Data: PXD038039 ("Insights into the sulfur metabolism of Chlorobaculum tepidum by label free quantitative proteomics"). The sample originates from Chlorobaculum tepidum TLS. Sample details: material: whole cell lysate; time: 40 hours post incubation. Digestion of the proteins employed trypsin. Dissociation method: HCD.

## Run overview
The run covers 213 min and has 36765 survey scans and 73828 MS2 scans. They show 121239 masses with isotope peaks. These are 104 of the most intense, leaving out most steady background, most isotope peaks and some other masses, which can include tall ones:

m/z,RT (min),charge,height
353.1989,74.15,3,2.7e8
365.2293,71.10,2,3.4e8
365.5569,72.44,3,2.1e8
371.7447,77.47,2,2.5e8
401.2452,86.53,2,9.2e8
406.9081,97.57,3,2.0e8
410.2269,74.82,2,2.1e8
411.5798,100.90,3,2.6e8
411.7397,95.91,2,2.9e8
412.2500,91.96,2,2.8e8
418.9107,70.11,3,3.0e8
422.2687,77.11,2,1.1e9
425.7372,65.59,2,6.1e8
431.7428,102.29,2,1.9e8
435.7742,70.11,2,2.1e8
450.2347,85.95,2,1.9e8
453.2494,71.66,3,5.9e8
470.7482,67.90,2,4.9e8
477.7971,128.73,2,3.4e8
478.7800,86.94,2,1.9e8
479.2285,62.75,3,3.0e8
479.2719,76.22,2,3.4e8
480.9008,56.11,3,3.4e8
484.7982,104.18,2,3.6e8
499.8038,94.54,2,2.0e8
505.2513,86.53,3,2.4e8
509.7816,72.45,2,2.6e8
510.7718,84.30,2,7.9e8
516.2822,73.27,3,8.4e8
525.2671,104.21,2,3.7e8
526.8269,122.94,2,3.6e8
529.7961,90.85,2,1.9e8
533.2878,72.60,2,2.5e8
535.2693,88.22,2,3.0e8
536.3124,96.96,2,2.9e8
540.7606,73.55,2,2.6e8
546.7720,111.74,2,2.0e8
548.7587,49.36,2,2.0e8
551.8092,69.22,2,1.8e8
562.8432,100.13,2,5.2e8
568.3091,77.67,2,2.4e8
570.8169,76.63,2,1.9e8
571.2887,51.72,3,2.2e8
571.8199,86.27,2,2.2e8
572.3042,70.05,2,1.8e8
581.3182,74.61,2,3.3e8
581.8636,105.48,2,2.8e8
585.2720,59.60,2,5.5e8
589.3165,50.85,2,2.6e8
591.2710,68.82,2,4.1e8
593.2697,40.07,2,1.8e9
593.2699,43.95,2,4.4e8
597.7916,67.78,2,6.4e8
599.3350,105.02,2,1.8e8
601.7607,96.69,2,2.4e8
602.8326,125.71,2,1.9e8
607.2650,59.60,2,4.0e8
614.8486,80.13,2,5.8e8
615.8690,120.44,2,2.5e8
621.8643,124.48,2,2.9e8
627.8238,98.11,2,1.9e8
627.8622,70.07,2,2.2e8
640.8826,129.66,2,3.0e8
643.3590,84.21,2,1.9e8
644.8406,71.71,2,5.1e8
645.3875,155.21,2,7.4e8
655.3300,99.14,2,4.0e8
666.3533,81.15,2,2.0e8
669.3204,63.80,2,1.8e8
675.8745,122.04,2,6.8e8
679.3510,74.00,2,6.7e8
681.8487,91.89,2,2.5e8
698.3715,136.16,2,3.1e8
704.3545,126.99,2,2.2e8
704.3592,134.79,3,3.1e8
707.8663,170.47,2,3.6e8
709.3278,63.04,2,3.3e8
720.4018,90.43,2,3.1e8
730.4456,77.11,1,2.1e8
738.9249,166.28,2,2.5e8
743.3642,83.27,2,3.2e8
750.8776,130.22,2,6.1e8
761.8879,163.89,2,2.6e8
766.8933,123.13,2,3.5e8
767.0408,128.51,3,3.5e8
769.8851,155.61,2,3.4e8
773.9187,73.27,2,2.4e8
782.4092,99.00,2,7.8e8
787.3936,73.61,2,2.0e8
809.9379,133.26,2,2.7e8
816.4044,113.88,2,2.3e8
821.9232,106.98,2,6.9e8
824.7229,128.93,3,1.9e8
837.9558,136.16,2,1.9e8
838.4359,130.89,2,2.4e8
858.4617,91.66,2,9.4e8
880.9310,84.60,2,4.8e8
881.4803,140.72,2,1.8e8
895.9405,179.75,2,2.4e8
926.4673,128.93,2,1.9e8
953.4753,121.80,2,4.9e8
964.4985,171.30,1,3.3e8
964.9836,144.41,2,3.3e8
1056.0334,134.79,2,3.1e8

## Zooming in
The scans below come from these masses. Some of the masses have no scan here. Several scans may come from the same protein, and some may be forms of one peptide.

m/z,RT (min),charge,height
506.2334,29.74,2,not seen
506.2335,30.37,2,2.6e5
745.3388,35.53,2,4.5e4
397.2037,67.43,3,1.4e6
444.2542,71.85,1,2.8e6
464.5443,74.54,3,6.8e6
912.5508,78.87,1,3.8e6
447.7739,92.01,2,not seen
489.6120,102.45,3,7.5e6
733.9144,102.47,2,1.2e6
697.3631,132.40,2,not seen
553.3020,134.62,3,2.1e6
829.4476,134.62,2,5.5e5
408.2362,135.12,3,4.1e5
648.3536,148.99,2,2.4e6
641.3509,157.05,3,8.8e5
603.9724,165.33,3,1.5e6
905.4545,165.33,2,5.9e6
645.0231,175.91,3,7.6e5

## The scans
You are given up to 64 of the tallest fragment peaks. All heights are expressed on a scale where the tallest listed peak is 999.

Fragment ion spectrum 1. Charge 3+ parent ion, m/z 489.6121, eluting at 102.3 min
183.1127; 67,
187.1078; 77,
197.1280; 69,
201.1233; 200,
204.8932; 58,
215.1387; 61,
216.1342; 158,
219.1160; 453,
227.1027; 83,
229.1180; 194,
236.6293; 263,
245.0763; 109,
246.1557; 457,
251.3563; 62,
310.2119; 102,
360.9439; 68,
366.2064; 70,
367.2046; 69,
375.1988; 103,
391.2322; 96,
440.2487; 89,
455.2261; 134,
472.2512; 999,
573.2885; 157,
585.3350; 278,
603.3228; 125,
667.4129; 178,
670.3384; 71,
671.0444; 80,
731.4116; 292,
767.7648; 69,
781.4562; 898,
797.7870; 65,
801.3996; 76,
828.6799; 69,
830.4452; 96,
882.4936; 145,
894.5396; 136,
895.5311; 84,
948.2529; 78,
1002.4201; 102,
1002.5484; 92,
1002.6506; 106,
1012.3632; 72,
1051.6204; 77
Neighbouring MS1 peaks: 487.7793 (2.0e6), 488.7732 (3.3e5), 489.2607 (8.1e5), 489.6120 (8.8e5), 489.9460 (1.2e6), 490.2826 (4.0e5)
Peptide: IDESKLPVLPEAR
Match probability: 99%
Alternative assignments: none found
Assignments: [(246.1557, "y2"), (375.1988, "y3"), (472.2512, "y4"), (236.6293, "y4^2"), (585.3350, "y5"), (781.4562, "y7"), (391.2322, "y7^2"), (894.5396, "y8"), (229.1180, "b2"), (573.2885, "b5"), (882.4936, "b8"), (455.2261, "y4-NH3"), (201.1233, "a2"), (197.1280, "internal-PV"), (216.1342, "internal-SK"), (227.1027, "internal-PE"), (245.0763, "internal-DE"), (310.2119, "internal-LPV")]

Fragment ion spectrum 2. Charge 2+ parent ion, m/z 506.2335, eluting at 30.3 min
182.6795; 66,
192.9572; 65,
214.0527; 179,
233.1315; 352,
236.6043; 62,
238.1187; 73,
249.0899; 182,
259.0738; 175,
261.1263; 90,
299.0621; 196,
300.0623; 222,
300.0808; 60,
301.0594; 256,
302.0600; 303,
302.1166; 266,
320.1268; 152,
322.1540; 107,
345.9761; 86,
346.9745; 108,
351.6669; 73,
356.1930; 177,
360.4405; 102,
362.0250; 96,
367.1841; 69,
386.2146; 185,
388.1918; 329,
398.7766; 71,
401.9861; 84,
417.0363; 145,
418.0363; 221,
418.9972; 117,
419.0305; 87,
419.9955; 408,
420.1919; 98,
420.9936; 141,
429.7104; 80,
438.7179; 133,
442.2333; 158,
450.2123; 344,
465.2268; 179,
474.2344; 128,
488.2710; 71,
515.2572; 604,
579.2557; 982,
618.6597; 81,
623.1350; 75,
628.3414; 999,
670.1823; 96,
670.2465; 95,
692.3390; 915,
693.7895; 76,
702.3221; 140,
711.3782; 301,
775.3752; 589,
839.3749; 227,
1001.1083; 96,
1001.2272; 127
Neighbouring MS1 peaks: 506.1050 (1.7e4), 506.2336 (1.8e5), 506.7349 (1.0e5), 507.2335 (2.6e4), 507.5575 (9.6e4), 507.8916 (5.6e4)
Peptide: ATM[Oxidation]IEQM[Oxidation]R
Match probability: 99%
Alternative assignments: none found
Assignments: [(322.1540, "y2"), (450.2123, "y3"), (579.2557, "y4"), (692.3390, "y5"), (839.3749, "y6"), (420.1919, "y6^2"), (320.1268, "b3"), (386.2146, "y3-CH4SO"), (515.2572, "y4-CH4SO"), (628.3414, "y5-CH4SO"), (775.3752, "y6-CH4SO"), (388.1918, "y6-CH4SO^2"), (302.1166, "b3-H2O"), (474.2344, "parent-CH4SO^2")]

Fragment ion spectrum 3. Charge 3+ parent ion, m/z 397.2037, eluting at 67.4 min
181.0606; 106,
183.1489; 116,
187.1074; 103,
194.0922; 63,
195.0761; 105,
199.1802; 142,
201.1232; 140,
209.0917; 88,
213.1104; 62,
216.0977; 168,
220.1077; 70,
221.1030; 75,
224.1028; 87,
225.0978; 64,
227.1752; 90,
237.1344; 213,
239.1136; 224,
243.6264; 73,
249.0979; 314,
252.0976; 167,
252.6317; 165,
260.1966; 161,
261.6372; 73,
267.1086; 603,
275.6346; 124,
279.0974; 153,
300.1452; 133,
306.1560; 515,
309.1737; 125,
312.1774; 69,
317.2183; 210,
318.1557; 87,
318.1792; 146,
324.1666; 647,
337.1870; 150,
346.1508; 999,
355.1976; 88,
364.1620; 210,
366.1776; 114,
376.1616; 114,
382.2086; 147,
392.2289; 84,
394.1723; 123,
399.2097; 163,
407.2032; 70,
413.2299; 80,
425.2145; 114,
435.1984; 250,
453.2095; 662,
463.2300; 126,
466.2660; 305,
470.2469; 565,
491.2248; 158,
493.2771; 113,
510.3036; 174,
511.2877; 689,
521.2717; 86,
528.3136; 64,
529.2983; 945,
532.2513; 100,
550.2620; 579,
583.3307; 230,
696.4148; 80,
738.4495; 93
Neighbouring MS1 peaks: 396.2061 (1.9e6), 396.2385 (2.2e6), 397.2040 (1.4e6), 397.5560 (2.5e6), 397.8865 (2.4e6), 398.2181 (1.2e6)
Peptide: SQYDLIASHR
Match probability: 90%
Alternative assignments: none found
Assignments: [(312.1774, "y2"), (399.2097, "y3"), (470.2469, "y4"), (583.3307, "y5"), (696.4148, "y6"), (216.0977, "b2")]

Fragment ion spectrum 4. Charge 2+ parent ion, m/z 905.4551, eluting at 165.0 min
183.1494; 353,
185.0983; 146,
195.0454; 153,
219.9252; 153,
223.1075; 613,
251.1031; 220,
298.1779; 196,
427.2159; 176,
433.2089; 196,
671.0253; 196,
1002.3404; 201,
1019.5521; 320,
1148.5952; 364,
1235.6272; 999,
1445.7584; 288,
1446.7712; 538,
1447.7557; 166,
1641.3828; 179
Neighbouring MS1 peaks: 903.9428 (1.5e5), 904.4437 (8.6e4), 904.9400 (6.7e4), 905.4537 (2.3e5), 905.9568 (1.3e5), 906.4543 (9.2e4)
Peptide: SYNPISEIGEFGLIDR
Match probability: 90%
Alternative assignments: none found
Assignments: [(1019.5521, "y9"), (1148.5952, "y10"), (1235.6272, "y11"), (1445.7584, "y13"), (251.1031, "b2"), (223.1075, "a2"), (298.1779, "internal-PIS"), (427.2159, "internal-PISE")]

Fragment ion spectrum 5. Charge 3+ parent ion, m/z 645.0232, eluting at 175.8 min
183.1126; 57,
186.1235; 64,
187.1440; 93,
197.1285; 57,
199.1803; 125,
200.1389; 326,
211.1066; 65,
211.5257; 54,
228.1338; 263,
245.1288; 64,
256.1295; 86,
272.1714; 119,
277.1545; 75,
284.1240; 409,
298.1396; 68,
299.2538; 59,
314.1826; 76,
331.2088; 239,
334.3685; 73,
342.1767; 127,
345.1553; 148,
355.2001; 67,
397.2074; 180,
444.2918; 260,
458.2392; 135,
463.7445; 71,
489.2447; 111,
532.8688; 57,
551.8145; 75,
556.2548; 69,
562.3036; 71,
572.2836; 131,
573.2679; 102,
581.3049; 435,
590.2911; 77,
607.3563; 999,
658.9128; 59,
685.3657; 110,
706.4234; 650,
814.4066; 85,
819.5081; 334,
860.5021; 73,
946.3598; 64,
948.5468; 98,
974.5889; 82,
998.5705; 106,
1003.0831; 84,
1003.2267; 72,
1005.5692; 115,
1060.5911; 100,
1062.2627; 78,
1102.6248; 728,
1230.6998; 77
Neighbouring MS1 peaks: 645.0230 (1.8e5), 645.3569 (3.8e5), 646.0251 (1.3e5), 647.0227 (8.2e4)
Peptide: NLNFTIQPGELVYIVGR
Match probability: 99%
Alternative assignments: none found
Assignments: [(331.2088, "y3"), (444.2918, "y4"), (607.3563, "y5"), (706.4234, "y6"), (819.5081, "y7"), (948.5468, "y8"), (1005.5692, "y9"), (1102.6248, "y10"), (551.8145, "y10^2"), (228.1338, "b2"), (342.1767, "b3"), (489.2447, "b4"), (590.2911, "b5"), (211.1066, "b2-NH3"), (572.2836, "b5-H2O"), (573.2679, "b5-NH3"), (685.3657, "b6-H2O"), (814.4066, "b7-NH3"), (200.1389, "a2"), (314.1826, "a3"), (277.1545, "internal-YI"), (284.1240, "internal-PGE"), (397.2074, "internal-PGEL")]

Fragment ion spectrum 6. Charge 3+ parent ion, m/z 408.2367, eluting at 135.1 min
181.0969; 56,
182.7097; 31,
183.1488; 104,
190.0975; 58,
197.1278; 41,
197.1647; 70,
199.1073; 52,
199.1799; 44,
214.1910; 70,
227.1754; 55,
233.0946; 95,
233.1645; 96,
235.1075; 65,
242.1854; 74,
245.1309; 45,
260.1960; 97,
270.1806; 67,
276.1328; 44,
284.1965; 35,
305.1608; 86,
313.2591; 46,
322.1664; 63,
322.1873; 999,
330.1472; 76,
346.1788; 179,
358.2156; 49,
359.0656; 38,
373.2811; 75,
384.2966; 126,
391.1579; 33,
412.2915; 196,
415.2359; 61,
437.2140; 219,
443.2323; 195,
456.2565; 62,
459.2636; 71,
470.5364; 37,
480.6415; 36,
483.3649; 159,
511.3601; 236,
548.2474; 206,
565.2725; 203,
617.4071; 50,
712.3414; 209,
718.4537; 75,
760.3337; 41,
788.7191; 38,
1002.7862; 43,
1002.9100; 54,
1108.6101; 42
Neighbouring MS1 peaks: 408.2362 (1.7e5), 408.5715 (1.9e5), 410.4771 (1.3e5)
Peptide: KLGIVFQDFR
Match probability: 99%
Alternative assignments: none found
Assignments: [(322.1873, "y2"), (437.2140, "y3"), (565.2725, "y4"), (712.3414, "y5"), (242.1854, "b2"), (412.2915, "b4"), (511.3601, "b5"), (305.1608, "y2-NH3"), (548.2474, "y4-NH3"), (214.1910, "a2"), (384.2966, "a4"), (483.3649, "a5"), (270.1806, "internal-GIV"), (276.1328, "internal-FQ"), (284.1965, "internal-LGI"), (391.1579, "internal-FQD")]

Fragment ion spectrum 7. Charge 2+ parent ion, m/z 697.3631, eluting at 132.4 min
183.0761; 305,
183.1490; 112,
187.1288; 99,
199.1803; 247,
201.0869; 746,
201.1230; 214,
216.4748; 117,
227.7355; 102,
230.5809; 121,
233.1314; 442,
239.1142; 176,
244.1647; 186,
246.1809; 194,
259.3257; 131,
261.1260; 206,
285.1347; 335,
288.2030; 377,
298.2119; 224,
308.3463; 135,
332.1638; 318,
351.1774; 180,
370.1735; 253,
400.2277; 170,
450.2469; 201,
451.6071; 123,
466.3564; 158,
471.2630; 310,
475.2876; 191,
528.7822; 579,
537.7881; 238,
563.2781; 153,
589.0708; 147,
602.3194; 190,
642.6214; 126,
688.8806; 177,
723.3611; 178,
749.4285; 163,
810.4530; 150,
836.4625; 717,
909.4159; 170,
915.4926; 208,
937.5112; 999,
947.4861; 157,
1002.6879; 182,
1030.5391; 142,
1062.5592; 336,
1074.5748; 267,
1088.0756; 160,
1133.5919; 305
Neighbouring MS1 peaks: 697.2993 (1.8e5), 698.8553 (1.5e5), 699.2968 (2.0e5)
Peptide: M[Oxidation]IAFVNADLDIR
Match probability: 90%
Alternative assignments: none found
Assignments: [(288.2030, "y2"), (915.4926, "y8"), (1062.5592, "y9"), (1133.5919, "y10"), (261.1260, "b2"), (332.1638, "b3"), (233.1314, "a2")]

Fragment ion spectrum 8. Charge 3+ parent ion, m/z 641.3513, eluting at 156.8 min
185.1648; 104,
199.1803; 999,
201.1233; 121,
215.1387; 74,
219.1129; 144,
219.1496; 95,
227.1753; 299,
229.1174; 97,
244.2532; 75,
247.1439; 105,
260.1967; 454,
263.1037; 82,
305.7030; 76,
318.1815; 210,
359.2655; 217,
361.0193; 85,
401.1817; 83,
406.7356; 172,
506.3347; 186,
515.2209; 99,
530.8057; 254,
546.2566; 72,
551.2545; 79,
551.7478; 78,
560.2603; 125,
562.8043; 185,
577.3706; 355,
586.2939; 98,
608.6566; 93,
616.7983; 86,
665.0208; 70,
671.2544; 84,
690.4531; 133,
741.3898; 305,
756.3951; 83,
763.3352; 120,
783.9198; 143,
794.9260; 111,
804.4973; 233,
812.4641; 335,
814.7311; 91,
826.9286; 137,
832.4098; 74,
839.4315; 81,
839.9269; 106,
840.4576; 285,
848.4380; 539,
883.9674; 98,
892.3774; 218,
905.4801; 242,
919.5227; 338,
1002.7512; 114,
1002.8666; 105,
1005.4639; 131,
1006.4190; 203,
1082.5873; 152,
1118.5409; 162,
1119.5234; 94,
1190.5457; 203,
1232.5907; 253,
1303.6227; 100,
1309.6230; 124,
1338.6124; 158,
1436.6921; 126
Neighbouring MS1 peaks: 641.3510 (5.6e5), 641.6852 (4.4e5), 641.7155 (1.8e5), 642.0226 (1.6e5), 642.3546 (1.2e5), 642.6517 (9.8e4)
Peptide: LLEDRNVYDNLAFVLK
Match probability: 99%
Alternative assignments: none found
Assignments: [(260.1967, "y2"), (359.2655, "y3"), (506.3347, "y4"), (577.3706, "y5"), (690.4531, "y6"), (804.4973, "y7"), (919.5227, "y8"), (1082.5873, "y9"), (783.9198, "y13^2"), (848.4380, "y14^2"), (227.1753, "b2"), (741.3898, "b6"), (840.4576, "b7"), (1118.5409, "b9"), (1232.5907, "b10"), (616.7983, "b10^2"), (839.4315, "y14-H2O^2"), (839.9269, "y14-NH3^2"), (199.1803, "a2"), (812.4641, "a7"), (219.1129, "internal-AF"), (219.1496, "internal-FV-CO"), (247.1439, "internal-FV"), (318.1815, "internal-AFV"), (515.2209, "internal-EDRN")]

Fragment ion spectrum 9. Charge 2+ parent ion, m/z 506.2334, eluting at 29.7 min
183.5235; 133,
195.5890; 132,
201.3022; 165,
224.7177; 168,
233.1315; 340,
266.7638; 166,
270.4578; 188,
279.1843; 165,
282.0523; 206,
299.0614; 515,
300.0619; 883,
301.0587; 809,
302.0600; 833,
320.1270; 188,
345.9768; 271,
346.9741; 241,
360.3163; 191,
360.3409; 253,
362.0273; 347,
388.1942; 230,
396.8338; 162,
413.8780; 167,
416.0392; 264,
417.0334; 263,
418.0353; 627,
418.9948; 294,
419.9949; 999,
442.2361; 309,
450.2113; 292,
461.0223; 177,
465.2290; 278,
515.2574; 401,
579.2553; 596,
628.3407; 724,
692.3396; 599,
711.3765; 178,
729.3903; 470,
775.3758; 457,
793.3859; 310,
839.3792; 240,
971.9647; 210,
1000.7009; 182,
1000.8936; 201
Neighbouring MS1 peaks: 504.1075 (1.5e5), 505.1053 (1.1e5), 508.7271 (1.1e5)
Same precursor as scan 2. Shared peaks include that scan's b3, y3, y4, y5 and y6.
Peptide: ATM[Oxidation]IEQM[Oxidation]R
Match probability: 90%
Alternative assignments: none found
Assignments: [(450.2113, "y3"), (579.2553, "y4"), (692.3396, "y5"), (839.3792, "y6"), (320.1270, "b3"), (515.2574, "y4-CH4SO"), (628.3407, "y5-CH4SO"), (775.3758, "y6-CH4SO")]

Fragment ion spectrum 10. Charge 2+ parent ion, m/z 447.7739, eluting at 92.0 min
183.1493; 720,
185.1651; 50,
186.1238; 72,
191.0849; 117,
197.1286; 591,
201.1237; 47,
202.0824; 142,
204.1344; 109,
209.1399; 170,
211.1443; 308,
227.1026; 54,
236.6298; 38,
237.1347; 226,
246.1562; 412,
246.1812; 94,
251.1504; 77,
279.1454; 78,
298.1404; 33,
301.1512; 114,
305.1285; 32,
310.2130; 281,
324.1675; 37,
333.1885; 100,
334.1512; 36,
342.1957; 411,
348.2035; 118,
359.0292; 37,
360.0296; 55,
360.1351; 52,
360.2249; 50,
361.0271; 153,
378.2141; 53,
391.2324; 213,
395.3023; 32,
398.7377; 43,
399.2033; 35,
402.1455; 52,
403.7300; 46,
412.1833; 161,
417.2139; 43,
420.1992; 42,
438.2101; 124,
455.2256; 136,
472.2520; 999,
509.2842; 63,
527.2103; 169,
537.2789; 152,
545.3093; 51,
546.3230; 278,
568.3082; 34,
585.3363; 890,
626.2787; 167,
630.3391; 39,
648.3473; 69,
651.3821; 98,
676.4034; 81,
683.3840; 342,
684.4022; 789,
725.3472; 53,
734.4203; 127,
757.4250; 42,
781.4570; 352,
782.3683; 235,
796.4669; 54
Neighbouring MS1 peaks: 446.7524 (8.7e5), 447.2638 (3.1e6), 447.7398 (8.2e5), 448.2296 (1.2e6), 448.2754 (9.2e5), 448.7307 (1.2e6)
Compared with scan 1, the neutral mass is about 572.28 Da lighter. Shared peaks include scan 1's y2, y4, y4^2, y5, y7 and y7^2. Shifted by that mass: that scan's b8 to 310.2130 (b3 here).
Peptide: LPVLPEAR
Match probability: 99%
Alternative assignments: none found
Assignments: [(246.1562, "y2"), (472.2520, "y4"), (236.6298, "y4^2"), (585.3363, "y5"), (684.4022, "y6"), (781.4570, "y7"), (391.2324, "y7^2"), (211.1443, "b2"), (310.2130, "b3"), (455.2256, "y4-NH3"), (568.3082, "y5-NH3"), (183.1493, "a2"), (197.1286, "internal-PV"), (227.1026, "internal-PE"), (298.1404, "internal-PEA")]

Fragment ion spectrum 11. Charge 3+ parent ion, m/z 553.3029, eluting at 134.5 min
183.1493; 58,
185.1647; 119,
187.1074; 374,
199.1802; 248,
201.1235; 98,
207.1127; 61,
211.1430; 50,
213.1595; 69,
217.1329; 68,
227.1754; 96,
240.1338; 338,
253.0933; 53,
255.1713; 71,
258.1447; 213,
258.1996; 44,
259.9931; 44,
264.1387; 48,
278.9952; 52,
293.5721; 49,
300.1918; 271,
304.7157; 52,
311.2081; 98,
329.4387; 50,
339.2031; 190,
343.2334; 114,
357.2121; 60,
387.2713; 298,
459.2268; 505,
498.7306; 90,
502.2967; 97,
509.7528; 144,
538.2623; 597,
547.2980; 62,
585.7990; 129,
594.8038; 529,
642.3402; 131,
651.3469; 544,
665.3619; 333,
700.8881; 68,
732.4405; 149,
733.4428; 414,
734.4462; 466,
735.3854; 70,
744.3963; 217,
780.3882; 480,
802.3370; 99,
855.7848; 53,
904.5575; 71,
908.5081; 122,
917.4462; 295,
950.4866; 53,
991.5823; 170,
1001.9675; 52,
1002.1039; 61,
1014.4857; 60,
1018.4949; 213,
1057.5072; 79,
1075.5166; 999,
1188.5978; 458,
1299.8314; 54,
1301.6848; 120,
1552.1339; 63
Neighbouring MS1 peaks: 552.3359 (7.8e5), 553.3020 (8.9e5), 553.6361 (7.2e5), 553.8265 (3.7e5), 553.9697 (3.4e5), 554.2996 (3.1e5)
Peptide: GISVIIGTHDYDLVR
Match probability: 99%
Alternative assignments: none found
Assignments: [(387.2713, "y3"), (502.2967, "y4"), (665.3619, "y5"), (780.3882, "y6"), (917.4462, "y7"), (459.2268, "y7^2"), (1018.4949, "y8"), (509.7528, "y8^2"), (1075.5166, "y9"), (538.2623, "y9^2"), (1188.5978, "y10"), (594.8038, "y10^2"), (1301.6848, "y11"), (651.3469, "y11^2"), (744.3963, "y13^2"), (258.1447, "b3"), (357.2121, "b4"), (1057.5072, "y9-H2O"), (585.7990, "y10-H2O^2"), (642.3402, "y11-H2O^2"), (735.3854, "y13-H2O^2"), (240.1338, "b3-H2O"), (339.2031, "b4-H2O"), (547.2980, "parent-H2O^3"), (185.1647, "internal-VI-CO"), (187.1074, "internal-SV"), (199.1802, "internal-II-CO"), (201.1235, "internal-IS"), (213.1595, "internal-VI"), (227.1754, "internal-II"), (253.0933, "internal-HD"), (300.1918, "internal-ISV")]

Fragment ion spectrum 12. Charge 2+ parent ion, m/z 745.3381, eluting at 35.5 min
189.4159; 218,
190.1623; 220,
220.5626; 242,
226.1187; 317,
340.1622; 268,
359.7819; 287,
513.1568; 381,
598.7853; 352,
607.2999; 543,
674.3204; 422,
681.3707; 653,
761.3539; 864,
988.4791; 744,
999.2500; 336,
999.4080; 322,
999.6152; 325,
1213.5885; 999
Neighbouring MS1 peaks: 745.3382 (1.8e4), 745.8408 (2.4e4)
Peptide: EM[Oxidation]PQNLSGGEQQR
Match probability: 90%
Alternative assignments: none found
Assignments: [(674.3204, "y6"), (761.3539, "y7"), (988.4791, "y9"), (1213.5885, "y11"), (607.2999, "y11^2"), (598.7853, "y11-NH3^2"), (226.1187, "internal-PQ"), (340.1622, "internal-PQN")]

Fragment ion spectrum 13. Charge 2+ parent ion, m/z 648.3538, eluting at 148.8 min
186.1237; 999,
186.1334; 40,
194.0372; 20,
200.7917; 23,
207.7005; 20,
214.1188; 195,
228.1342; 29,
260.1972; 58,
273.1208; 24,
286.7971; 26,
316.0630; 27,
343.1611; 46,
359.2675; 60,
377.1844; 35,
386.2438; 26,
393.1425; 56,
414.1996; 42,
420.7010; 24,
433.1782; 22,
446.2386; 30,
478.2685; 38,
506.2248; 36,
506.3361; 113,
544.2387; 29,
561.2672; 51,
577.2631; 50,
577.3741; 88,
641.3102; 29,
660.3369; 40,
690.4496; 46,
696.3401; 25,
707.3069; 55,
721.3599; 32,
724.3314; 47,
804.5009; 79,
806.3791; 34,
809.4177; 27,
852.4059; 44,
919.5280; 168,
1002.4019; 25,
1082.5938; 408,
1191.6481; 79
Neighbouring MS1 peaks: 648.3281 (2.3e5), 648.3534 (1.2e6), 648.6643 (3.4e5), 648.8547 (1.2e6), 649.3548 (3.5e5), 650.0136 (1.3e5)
Against scan 8, the neutral mass is about 626.34 Da lighter. The peaks in common include scan 8's y2, y3, y4, y5, y6, y7, y8 and y9. Moved by the same mass: that scan's b7 to 214.1188 (b2 here).
Peptide: NVYDNLAFVLK
Match probability: 99%
Alternative assignments: none found
Assignments: [(260.1972, "y2"), (359.2675, "y3"), (506.3361, "y4"), (577.3741, "y5"), (690.4496, "y6"), (804.5009, "y7"), (919.5280, "y8"), (1082.5938, "y9"), (214.1188, "b2"), (377.1844, "b3"), (186.1237, "a2"), (228.1342, "internal-NL"), (343.1611, "internal-DNL"), (393.1425, "internal-YDN"), (414.1996, "internal-DNLA"), (446.2386, "internal-NLAF"), (506.2248, "internal-YDNL")]

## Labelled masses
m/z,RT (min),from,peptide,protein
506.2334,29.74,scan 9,ATM[Oxidation]IEQM[Oxidation]R,thiL
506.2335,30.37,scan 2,ATM[Oxidation]IEQM[Oxidation]R,thiL
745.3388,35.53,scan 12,EM[Oxidation]PQNLSGGEQQR,ftsE
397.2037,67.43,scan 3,SQYDLIASHR,thiL
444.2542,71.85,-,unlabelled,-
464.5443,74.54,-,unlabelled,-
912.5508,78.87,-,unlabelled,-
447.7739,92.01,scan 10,LPVLPEAR,thiL
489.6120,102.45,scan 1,IDESKLPVLPEAR,thiL
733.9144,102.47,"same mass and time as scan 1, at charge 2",IDESKLPVLPEAR,thiL
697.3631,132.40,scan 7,M[Oxidation]IAFVNADLDIR,ftsE
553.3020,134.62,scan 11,GISVIIGTHDYDLVR,ftsE
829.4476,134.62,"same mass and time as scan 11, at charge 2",GISVIIGTHDYDLVR,ftsE
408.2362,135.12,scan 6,KLGIVFQDFR,ftsE
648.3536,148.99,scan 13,NVYDNLAFVLK,ftsE
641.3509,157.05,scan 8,LLEDRNVYDNLAFVLK,ftsE
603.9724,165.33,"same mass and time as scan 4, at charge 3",SYNPISEIGEFGLIDR,thiL
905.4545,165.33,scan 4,SYNPISEIGEFGLIDR,thiL
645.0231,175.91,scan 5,NLNFTIQPGELVYIVGR,ftsE

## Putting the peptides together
- Scans 1, 2, 3, 4, 9 and 10: 5 peptides of Thiamine-monophosphate kinase (thiL, Q8KFX1). These scans cover residues 2-17, 189-196, 266-278 and 308-317 of its 356 residues.
- Scans 5, 6, 7, 8, 11, 12 and 13: 7 peptides of Cell division ATP-binding protein FtsE (ftsE, Q8KEU2). These scans cover residues 1-12, 19-35, 79-104, 132-144 and 186-200 of its 239 residues.